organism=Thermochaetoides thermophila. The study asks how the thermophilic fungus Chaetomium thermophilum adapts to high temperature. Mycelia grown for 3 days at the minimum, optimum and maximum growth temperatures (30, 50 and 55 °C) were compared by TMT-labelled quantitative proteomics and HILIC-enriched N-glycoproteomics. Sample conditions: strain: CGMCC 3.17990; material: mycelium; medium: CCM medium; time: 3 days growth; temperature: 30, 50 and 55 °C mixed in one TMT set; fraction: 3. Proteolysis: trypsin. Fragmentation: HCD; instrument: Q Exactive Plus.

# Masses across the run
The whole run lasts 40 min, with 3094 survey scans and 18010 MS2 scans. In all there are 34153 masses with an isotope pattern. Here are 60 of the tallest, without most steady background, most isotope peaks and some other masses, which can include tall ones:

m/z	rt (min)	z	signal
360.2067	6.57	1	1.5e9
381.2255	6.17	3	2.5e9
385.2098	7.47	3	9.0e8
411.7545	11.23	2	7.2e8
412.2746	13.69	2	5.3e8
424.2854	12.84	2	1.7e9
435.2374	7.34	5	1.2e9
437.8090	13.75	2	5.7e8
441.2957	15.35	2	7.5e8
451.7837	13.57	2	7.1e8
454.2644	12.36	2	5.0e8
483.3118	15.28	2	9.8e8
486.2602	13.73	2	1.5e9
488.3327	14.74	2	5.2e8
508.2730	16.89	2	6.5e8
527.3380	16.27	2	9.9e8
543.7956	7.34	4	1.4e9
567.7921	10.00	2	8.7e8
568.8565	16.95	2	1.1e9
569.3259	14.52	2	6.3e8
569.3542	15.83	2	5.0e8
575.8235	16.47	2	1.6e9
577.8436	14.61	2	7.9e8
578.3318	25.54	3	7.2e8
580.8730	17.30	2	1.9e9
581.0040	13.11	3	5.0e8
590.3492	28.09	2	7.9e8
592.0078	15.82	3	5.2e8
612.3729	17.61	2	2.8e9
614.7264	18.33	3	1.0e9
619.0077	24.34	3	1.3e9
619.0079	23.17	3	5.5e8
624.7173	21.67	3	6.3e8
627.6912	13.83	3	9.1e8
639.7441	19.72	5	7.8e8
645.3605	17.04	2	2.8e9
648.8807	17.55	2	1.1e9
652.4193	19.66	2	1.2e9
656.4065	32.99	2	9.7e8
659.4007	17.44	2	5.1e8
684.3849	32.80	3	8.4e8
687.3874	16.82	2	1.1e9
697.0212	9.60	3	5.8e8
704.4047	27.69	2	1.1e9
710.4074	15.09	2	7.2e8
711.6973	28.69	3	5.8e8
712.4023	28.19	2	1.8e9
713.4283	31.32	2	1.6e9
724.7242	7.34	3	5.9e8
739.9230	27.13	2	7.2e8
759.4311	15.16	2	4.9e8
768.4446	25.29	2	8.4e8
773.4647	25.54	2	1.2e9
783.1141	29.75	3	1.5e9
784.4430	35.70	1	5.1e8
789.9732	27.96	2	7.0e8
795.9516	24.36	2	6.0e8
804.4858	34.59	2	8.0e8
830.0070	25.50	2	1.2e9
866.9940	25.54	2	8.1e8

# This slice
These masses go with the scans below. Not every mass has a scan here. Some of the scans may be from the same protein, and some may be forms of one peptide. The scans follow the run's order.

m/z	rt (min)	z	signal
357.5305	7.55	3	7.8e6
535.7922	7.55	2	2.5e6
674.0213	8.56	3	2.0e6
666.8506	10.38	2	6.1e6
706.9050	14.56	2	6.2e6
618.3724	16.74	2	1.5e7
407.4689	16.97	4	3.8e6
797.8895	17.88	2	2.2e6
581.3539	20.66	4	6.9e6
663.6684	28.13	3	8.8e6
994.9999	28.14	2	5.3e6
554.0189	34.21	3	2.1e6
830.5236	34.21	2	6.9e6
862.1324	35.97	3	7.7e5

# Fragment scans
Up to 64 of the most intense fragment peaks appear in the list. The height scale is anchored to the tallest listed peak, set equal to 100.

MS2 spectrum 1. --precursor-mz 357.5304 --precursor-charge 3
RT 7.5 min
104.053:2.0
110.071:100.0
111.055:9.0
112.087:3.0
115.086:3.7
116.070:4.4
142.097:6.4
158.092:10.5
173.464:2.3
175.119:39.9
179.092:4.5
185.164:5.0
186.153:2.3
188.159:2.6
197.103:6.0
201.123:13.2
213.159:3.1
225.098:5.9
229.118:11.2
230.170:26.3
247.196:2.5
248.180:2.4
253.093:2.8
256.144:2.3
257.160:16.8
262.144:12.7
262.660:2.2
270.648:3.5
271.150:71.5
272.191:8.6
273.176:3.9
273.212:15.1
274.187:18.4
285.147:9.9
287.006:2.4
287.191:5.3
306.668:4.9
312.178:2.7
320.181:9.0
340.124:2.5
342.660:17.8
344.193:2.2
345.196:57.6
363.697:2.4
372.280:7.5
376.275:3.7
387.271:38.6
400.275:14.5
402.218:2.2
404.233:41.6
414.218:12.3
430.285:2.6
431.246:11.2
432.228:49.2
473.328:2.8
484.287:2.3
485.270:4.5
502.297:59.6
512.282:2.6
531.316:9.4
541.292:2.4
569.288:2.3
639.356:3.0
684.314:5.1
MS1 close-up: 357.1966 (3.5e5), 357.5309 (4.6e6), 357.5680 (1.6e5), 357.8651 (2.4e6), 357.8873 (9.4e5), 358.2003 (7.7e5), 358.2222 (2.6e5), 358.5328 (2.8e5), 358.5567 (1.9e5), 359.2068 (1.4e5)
Ions assigned: 175.119 = y1, 274.187 = y2, 387.271 = y3, 502.297 = y4, 639.356 = y5, 320.181 = y5++, 363.697 = y6++, 345.196 = b1, 432.228 = b2, 569.288 = b3, 285.147 = b3++, 684.314 = b4, 342.660 = b4++, 158.092 = y1-NH3, 257.160 = y2-NH3, 484.287 = y4-H2O, 485.270 = y4-NH3, 414.218 = b2-H2O, 404.233 = a2, 541.292 = a3, 185.164 = internal IV-CO, 197.103 = internal SH-CO, 201.123 = internal DI-CO, 213.159 = internal IV, 225.098 = internal SH, 229.118 = internal DI, 253.093 = internal HD, 340.124 = internal SHD, 110.071 = imm(H), 112.087 = imm(R-NH3), 230.170 = intact tag
Candidate: (+229.16)-DSHDIVR
Estimated confidence: 99%
Source protein: Beta-hexosaminidase (CTHT_0057690, G0SCL8, Chaetomium thermophilum)

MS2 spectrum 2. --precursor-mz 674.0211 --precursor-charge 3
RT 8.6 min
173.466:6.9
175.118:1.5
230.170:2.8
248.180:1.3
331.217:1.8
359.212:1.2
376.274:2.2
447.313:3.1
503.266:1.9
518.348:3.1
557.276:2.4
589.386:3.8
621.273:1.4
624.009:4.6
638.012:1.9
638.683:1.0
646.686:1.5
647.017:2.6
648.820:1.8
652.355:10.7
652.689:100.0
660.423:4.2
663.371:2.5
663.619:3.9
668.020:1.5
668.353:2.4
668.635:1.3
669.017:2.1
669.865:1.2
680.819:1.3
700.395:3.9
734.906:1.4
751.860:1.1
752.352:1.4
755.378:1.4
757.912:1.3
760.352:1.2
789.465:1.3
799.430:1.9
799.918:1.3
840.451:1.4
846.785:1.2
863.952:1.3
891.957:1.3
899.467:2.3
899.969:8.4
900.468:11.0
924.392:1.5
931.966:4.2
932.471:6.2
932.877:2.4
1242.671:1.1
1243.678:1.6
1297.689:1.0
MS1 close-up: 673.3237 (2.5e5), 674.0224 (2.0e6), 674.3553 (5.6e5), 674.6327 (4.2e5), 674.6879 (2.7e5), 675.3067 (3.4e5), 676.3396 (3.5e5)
Ions assigned: 376.274 = y1, 447.313 = y2, 518.348 = y3, 589.386 = y4, 660.423 = y5, 789.465 = y6, 1243.678 = y10, 700.395 = y11++, 757.912 = y12++, 359.212 = b1, 621.273 = b3, 680.819 = b9++, 751.860 = b11++, 557.276 = b3-CH4SO, 760.352 = b4-NH3, 331.217 = a1, 652.689 = precursor-CH4SO+++, 668.020 = precursor-H2O+++, 230.170 = intact tag, 668.353 = precursor-H2O+++ isotope
Candidate: (+229.16)-EM(+15.99)DRPTQQEAAAAK(+229.16)
Estimated confidence: 99%
Source protein: Uncharacterized protein (CTHT_0054300, G0SBP4, Chaetomium thermophilum)

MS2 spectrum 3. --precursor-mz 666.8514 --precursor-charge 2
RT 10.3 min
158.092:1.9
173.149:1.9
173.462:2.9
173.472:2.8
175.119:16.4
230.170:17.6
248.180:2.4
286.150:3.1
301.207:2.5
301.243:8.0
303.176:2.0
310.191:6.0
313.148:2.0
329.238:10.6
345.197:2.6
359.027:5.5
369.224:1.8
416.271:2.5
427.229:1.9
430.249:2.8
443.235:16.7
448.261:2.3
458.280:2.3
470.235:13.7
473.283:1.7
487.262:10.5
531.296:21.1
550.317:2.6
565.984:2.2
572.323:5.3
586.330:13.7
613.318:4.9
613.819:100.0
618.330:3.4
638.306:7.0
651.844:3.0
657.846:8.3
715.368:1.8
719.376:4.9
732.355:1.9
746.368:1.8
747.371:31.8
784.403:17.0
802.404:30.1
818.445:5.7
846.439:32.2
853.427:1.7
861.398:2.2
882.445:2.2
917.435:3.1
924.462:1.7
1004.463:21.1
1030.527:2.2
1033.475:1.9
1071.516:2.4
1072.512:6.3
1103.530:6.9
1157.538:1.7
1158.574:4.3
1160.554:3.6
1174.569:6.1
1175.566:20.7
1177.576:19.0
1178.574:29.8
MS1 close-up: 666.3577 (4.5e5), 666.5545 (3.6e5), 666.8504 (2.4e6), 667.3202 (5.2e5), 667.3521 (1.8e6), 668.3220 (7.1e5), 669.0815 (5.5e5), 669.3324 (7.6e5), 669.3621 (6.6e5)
Ions assigned: 175.119 = y1, 303.176 = y2, 487.262 = y4, 586.330 = y5, 715.368 = y6, 802.404 = y7, 917.435 = y8, 1004.463 = y9, 329.238 = b1, 416.271 = b2, 531.296 = b3, 618.330 = b4, 747.371 = b5, 846.439 = b6, 1030.527 = b8, 1158.574 = b9, 158.092 = y1-NH3, 286.150 = y2-NH3, 470.235 = y4-NH3, 301.243 = a1, 719.376 = a5, 818.445 = a6, 657.846 = precursor-H2O++, 313.148 = internal PSQ, 230.170 = intact tag
Candidate: (+229.16)-VSDSEVPSQR
Estimated confidence: 99%
Source protein: GTPase-activator protein for rho-like GTPases-like protein (CTHT_0057270, G0SCH7, Chaetomium thermophilum)

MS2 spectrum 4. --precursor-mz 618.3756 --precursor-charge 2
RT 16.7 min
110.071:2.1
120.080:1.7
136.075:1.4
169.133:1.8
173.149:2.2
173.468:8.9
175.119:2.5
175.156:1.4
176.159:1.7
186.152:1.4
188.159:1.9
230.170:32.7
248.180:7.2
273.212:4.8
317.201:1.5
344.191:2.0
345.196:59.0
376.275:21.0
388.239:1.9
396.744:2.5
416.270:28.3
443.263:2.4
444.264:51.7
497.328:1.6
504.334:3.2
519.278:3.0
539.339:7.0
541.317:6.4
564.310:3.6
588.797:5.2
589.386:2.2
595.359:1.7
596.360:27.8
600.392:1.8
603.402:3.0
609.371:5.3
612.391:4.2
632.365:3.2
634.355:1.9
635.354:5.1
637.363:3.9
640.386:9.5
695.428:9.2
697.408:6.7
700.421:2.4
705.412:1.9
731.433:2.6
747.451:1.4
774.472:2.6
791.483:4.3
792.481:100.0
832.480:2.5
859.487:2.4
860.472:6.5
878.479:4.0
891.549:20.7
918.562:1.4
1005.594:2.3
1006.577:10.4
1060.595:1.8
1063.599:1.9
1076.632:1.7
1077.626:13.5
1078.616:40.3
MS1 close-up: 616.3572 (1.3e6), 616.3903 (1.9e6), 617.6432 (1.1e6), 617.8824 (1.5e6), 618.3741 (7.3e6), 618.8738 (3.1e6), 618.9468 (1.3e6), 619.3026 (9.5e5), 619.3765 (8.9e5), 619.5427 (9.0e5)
Ions assigned: 376.275 = y1, 539.339 = y2, 596.360 = y3, 695.428 = y4, 792.481 = y5, 396.744 = y5++, 891.549 = y6, 345.196 = b1, 444.264 = b2, 541.317 = b3, 640.386 = b4, 697.408 = b5, 860.472 = b6, 317.201 = a1, 416.270 = a2, 612.391 = a4, 832.480 = a6, 609.371 = precursor-H2O++, 136.075 = imm(Y), 230.170 = intact tag
Candidate: (+229.16)-DVPVGYK(+229.16)
Estimated confidence: 90%
Source protein: Pyrroloquinoline quinone-dependent pyranose dehydrogenase beta-propeller domain-containing protein (CTHT_0041120, G0SA61, Chaetomium thermophilum)

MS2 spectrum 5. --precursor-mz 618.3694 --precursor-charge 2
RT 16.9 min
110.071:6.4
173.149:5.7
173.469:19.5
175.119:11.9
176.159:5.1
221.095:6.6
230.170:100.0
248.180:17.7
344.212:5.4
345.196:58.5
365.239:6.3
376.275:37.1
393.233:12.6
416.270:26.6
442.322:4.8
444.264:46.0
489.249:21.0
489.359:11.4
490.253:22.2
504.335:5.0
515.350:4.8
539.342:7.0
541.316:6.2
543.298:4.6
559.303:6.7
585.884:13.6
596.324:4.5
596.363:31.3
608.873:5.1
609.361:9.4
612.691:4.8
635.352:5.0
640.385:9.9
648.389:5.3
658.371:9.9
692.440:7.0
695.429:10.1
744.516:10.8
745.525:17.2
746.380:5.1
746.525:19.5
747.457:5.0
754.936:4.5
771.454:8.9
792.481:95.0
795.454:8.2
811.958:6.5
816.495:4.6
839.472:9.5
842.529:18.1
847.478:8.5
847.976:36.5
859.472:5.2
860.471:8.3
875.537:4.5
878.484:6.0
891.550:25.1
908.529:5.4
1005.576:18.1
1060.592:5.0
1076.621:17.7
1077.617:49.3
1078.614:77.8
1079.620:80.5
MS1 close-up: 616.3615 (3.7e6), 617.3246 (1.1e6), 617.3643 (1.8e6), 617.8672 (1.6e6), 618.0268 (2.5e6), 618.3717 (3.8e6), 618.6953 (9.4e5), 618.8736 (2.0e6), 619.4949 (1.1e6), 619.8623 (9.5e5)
Same precursor as scan 4 and at about the same time. Recurring here: that scan's b4, b6, y1, y2, y3, y4, y5 and y6.
Ions assigned: 376.275 = y1, 539.342 = y2, 596.363 = y3, 695.429 = y4, 792.481 = y5, 891.550 = y6, 345.196 = b1, 444.264 = b2, 541.316 = b3, 640.385 = b4, 860.471 = b6, 416.270 = a2, 609.361 = precursor-H2O++, 230.170 = intact tag
Candidate: (+229.16)-DVPVGYK(+229.16)
Estimated confidence: 99%
Source protein: Pyrroloquinoline quinone-dependent pyranose dehydrogenase beta-propeller domain-containing protein (CTHT_0041120, G0SA61, Chaetomium thermophilum)

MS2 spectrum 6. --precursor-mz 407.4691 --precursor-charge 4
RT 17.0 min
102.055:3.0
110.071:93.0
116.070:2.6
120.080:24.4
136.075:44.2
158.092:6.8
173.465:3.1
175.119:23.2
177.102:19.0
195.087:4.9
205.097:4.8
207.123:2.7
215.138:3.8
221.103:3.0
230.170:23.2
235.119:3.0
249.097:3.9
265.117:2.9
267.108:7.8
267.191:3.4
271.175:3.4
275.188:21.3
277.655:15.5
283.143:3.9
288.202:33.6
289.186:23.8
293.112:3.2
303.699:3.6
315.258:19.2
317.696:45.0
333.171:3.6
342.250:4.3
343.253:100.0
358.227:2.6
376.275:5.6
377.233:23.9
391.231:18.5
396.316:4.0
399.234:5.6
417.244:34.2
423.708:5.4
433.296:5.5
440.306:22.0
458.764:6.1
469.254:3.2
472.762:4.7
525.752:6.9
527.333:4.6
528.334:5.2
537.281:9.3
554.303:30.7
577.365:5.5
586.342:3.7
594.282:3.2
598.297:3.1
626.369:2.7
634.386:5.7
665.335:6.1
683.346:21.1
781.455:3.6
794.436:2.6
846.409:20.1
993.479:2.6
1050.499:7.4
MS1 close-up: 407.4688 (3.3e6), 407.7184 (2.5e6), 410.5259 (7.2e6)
Ions assigned: 175.119 = y1, 288.202 = y2, 417.244 = y3, 554.303 = y4, 277.655 = y4++, 683.346 = y5, 846.409 = y6, 423.708 = y6++, 993.479 = y7, 1050.499 = y8, 525.752 = y8++, 594.282 = y9++, 343.253 = b1, 440.306 = b2, 577.365 = b3, 289.186 = b3++, 634.386 = b4, 317.696 = b4++, 781.455 = b5, 391.231 = b5++, 472.762 = b6++, 537.281 = b7++, 158.092 = y1-NH3, 271.175 = y2-NH3, 399.234 = y3-H2O, 665.335 = y5-H2O, 333.171 = y5-H2O++, 315.258 = a1, 177.102 = internal GF-CO, 195.087 = internal HG, 205.097 = internal GF, 207.123 = internal PH-CO, 235.119 = internal PH, 249.097 = internal EH-H2O, 265.117 = internal YE-CO, 267.108 = internal EH, 293.112 = internal YE, 102.055 = imm(E), 110.071 = imm(H), 120.080 = imm(F), 136.075 = imm(Y), 230.170 = intact tag
Candidate: (+229.16)-LPHGFYEHELR
Estimated confidence: 99%
Source protein: Putative RNA-binding protein (CTHT_0013570, G0S1H0, Chaetomium thermophilum)

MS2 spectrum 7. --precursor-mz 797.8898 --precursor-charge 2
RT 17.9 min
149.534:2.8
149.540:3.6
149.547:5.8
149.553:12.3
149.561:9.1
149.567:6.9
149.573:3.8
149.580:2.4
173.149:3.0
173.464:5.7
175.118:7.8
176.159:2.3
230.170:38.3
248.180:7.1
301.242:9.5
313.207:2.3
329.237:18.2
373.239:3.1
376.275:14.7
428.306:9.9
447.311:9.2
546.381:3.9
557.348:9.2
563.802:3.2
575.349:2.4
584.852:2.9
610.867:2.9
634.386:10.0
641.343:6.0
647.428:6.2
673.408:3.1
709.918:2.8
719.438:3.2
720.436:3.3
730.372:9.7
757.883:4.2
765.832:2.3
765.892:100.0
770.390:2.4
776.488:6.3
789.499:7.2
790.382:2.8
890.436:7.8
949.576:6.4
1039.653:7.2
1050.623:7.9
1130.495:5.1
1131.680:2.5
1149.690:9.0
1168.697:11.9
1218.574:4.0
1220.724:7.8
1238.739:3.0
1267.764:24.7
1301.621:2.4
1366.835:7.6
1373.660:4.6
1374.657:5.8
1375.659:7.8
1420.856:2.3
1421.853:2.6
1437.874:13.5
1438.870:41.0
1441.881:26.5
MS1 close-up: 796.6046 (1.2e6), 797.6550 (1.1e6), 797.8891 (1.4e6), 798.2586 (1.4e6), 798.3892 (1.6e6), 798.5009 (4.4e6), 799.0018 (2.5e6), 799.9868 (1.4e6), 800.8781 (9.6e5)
Ions assigned: 175.118 = y1, 890.436 = y7, 1218.574 = y10, 641.343 = b4-CH4SO, 770.390 = b5-CH4SO, 1130.495 = b8-CH4SO, 765.892 = precursor-CH4SO++, 230.170 = intact tag
Candidate: (+229.16)-M(+15.99)NVDEC(+57.02)AEILR
Estimated confidence: 90%
Source protein: Uncharacterized protein (CTHT_0054300, G0SBP4, Chaetomium thermophilum)

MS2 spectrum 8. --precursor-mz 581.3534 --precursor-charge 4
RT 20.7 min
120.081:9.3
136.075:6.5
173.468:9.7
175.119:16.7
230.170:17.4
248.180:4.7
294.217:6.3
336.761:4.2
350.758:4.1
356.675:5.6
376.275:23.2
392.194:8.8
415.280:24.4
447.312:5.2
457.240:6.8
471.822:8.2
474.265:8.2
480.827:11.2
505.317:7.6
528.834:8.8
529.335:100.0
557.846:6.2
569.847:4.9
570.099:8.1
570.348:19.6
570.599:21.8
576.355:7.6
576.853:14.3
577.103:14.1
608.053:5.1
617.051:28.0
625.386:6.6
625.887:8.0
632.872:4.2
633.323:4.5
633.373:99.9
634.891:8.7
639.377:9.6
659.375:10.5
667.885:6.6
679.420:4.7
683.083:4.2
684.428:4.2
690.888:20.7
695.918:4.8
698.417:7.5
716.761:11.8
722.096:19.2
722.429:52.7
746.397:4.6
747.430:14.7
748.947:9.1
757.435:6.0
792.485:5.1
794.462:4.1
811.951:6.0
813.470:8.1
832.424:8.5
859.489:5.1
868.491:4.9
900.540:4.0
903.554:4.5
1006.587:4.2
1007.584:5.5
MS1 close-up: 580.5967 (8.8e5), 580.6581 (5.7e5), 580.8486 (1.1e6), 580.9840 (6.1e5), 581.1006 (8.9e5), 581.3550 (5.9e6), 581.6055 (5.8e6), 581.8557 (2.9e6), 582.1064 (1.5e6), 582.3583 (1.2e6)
Ions assigned: 175.119 = y1, 474.265 = y4, 633.373 = y9++, 690.888 = y10++, 747.430 = y11++, 811.951 = y12++, 868.491 = y13++, 294.217 = b1++, 350.758 = b2++, 415.280 = b3++, 471.822 = b4++, 529.335 = b5++, 557.846 = b6++, 639.377 = b7++, 695.918 = b8++, 617.051 = b10+++, 683.083 = b12+++, 716.761 = b13+++, 457.240 = y4-NH3, 859.489 = y13-H2O++, 576.853 = precursor-H2O++++, 577.103 = precursor-NH3++++, 136.075 = imm(Y), 230.170 = intact tag
Candidate: (+229.16)-K(+229.16)LELN(+0.98)GYLTK(+229.16)PTTR
Estimated confidence: 99%
Source protein: RHO1 GDP-GTP exchange protein 1-like protein (CTHT_0008080, G0RZY6, Chaetomium thermophilum)

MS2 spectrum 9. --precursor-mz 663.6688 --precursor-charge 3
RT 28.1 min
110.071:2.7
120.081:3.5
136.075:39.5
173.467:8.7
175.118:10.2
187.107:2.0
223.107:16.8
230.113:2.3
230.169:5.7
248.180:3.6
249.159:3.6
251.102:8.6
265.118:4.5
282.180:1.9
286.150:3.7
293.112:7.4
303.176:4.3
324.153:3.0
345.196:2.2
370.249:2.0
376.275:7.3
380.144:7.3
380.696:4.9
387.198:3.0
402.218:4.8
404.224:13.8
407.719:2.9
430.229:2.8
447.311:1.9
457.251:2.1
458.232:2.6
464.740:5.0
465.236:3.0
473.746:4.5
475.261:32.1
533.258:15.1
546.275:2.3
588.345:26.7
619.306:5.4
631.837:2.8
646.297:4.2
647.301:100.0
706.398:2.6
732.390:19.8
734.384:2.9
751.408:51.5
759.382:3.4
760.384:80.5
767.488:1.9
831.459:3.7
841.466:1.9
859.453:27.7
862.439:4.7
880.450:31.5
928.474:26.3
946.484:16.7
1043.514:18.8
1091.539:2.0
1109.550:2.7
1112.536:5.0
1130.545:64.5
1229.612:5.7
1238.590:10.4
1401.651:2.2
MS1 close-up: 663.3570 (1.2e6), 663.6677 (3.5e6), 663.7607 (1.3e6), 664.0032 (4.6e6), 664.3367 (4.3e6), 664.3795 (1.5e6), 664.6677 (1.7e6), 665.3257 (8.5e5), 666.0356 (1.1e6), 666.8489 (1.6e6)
Ions assigned: 175.118 = y1, 303.176 = y2, 404.224 = y3, 475.261 = y4, 588.345 = y5, 751.408 = y6, 880.450 = y7, 1043.514 = y8, 1130.545 = y9, 1229.612 = y10, 345.196 = b1, 402.218 = b2, 533.258 = b3, 647.301 = b4, 760.384 = b5, 859.453 = b6, 946.484 = b7, 1109.550 = b8, 1238.590 = b9, 1401.651 = b10, 286.150 = y2-NH3, 387.198 = y3-NH3, 457.251 = y4-H2O, 458.232 = y4-NH3, 734.384 = y6-NH3, 862.439 = y7-H2O, 1112.536 = y9-H2O, 928.474 = b7-H2O, 1091.539 = b8-H2O, 619.306 = a4, 732.390 = a5, 831.459 = a6, 187.107 = internal VS, 223.107 = internal SY-CO, 230.113 = internal TQ, 251.102 = internal SY, 265.118 = internal YE-CO, 293.112 = internal YE, 380.144 = internal SYE, 136.075 = imm(Y), 230.169 = intact tag
Candidate: (+229.16)-DGMNLVSYEYIATQR
Estimated confidence: 99%
Source protein: Trehalose-6-phosphate synthase (CTHT_0019220, G0S308, Chaetomium thermophilum)

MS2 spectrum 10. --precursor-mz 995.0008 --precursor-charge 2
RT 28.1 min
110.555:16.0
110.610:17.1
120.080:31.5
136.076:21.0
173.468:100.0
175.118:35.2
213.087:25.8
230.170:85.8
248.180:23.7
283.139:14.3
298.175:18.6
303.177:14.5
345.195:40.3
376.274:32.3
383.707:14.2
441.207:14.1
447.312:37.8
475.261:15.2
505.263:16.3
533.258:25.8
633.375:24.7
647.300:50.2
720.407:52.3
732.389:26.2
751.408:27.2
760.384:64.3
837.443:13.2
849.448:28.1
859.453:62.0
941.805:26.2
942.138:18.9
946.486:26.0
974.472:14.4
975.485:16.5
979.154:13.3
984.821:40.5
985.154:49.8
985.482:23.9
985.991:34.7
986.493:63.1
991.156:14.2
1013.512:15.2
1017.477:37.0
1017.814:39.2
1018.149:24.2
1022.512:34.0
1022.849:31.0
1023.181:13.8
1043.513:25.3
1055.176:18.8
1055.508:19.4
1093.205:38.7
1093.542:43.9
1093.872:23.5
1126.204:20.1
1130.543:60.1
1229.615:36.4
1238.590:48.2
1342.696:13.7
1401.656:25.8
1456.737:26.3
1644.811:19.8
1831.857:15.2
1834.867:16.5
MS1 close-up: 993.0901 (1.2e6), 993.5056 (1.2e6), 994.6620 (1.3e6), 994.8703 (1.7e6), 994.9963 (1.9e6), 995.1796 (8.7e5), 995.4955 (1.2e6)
The same neutral mass as scan 9, in a different charge state and at about the same time. The peaks in common include scan 9's b10, y1, y2, y4, y6, y8, y9 and y10.
Ions assigned: 175.118 = y1, 303.177 = y2, 475.261 = y4, 751.408 = y6, 1043.513 = y8, 1130.543 = y9, 1229.615 = y10, 1342.696 = y11, 1456.737 = y12, 1644.811 = y14, 345.195 = b1, 533.258 = b3, 647.300 = b4, 760.384 = b5, 859.453 = b6, 946.486 = b7, 1238.590 = b9, 1401.656 = b10, 505.263 = a3, 732.389 = a5, 985.991 = precursor-H2O++, 986.493 = precursor-NH3++, 136.076 = imm(Y), 230.170 = intact tag
Candidate: (+229.16)-DGMNLVSYEYIATQR
Estimated confidence: 99%
Source protein: Trehalose-6-phosphate synthase (CTHT_0019220, G0S308, Chaetomium thermophilum)

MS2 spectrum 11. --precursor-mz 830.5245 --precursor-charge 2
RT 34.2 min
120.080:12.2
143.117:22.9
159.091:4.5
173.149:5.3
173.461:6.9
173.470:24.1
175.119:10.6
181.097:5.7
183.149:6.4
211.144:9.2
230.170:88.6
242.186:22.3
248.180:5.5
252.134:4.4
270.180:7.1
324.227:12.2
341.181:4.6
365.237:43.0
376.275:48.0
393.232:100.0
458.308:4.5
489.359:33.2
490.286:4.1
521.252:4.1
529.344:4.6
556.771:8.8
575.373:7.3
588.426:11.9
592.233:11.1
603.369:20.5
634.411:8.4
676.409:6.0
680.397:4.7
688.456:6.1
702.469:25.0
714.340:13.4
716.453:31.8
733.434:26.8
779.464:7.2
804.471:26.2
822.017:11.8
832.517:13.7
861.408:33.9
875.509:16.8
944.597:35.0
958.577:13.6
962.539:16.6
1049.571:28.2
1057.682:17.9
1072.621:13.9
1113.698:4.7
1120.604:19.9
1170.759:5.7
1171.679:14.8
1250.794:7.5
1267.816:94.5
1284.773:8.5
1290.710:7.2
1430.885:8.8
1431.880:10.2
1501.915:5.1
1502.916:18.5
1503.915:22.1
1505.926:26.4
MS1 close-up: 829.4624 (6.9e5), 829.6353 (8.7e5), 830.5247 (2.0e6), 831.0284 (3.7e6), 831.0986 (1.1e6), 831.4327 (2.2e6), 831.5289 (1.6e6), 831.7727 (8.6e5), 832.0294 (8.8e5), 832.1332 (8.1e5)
Ions assigned: 376.275 = y1, 489.359 = y2, 588.426 = y3, 702.469 = y4, 944.597 = y6, 1057.682 = y7, 529.344 = y7++, 1170.759 = y8, 1267.816 = y9, 634.411 = y9++, 393.232 = b1, 490.286 = b2, 603.369 = b3, 716.453 = b4, 958.577 = b6, 1072.621 = b7, 1171.679 = b8, 1284.773 = b9, 1250.794 = y9-NH3, 365.237 = a1, 575.373 = a3, 688.456 = a4, 822.017 = precursor-NH3++, 183.149 = internal PL-CO, 211.144 = internal PL, 324.227 = internal PLL, 680.397 = internal PLLLEN, 230.170 = intact tag
Candidate: (+229.16)-YPLLLENVLK(+229.16)
Estimated confidence: 99%
Source protein: RHO1 GDP-GTP exchange protein 1-like protein (CTHT_0008080, G0RZY6, Chaetomium thermophilum)

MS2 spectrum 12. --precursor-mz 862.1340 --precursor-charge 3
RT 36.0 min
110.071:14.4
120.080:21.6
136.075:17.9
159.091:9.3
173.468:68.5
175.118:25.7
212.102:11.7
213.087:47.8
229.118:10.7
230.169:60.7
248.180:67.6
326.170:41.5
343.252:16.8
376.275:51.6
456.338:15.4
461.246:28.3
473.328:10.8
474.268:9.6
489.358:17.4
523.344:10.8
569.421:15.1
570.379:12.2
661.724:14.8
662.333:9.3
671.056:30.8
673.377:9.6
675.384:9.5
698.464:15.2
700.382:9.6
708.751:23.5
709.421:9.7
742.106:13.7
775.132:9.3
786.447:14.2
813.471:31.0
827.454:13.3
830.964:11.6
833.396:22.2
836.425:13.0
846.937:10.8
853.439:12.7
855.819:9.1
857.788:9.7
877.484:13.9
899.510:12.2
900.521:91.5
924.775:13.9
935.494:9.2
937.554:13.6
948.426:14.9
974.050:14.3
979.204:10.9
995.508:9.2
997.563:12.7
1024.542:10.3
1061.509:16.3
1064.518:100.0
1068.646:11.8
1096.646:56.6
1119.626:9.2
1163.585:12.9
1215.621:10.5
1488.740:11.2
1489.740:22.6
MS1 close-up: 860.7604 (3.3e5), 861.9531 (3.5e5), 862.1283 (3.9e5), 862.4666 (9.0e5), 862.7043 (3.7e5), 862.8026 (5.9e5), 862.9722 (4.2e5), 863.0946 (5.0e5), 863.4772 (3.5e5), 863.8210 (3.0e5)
Ions assigned: 175.118 = y1, 461.246 = y4, 836.425 = y7, 1064.518 = y9, 1163.585 = y10, 1488.740 = y13, 343.252 = b1, 456.338 = b2, 569.421 = b3, 698.464 = b4, 900.521 = b6, 1096.646 = b8, 1068.646 = a8, 326.170 = internal PDI, 120.080 = imm(F), 230.169 = intact tag
Candidate: (+229.16)-LILESDPVPDIVPMFIDGTQR
Estimated confidence: 99%
Source protein: Tafazzin family protein (CTHT_0025990, G0S699, Chaetomium thermophilum)

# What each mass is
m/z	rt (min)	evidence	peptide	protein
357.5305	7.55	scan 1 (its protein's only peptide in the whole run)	(+229.16)-DSHDIVR	Beta-hexosaminidase (G0SCL8) (rests on one peptide)
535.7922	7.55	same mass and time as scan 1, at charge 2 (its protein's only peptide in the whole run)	(+229.16)-DSHDIVR	Beta-hexosaminidase (G0SCL8) (rests on one peptide)
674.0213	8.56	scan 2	(+229.16)-EM(+15.99)DRPTQQEAAAAK(+229.16)	Uncharacterized protein (G0SBP4)
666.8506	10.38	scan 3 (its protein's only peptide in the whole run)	(+229.16)-VSDSEVPSQR	GTPase-activator protein for rho-like GTPases-like protein (G0SCH7) (rests on one peptide)
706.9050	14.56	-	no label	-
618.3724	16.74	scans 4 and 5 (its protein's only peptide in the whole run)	(+229.16)-DVPVGYK(+229.16)	Pyrroloquinoline quinone-dependent pyranose dehydrogenase beta-propeller domain-containing protein (G0SA61) (rests on one peptide)
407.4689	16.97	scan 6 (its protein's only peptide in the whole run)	(+229.16)-LPHGFYEHELR	Putative RNA-binding protein (G0S1H0) (rests on one peptide)
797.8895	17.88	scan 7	(+229.16)-M(+15.99)NVDEC(+57.02)AEILR	Uncharacterized protein (G0SBP4)
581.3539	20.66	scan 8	(+229.16)-K(+229.16)LELN(+0.98)GYLTK(+229.16)PTTR	RHO1 GDP-GTP exchange protein 1-like protein (G0RZY6)
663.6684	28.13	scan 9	(+229.16)-DGMNLVSYEYIATQR	Trehalose-6-phosphate synthase (G0S308)
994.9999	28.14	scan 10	(+229.16)-DGMNLVSYEYIATQR	Trehalose-6-phosphate synthase (G0S308)
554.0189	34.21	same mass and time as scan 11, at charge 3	(+229.16)-YPLLLENVLK(+229.16)	RHO1 GDP-GTP exchange protein 1-like protein (G0RZY6)
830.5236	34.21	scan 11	(+229.16)-YPLLLENVLK(+229.16)	RHO1 GDP-GTP exchange protein 1-like protein (G0RZY6)
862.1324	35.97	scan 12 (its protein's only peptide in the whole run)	(+229.16)-LILESDPVPDIVPMFIDGTQR	Tafazzin family protein (G0S699) (rests on one peptide)

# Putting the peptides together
- Scans 2 and 7: 2 peptides of Uncharacterized protein (CTHT_0054300, G0SBP4, Chaetomium thermophilum). These scans cover residues 633-646 and 696-706 of its 1201 residues.
- Scans 8 and 11: 2 peptides of RHO1 GDP-GTP exchange protein 1-like protein (CTHT_0008080, G0RZY6, Chaetomium thermophilum). These scans cover residues 708-721 and 725-734 of its 1306 residues.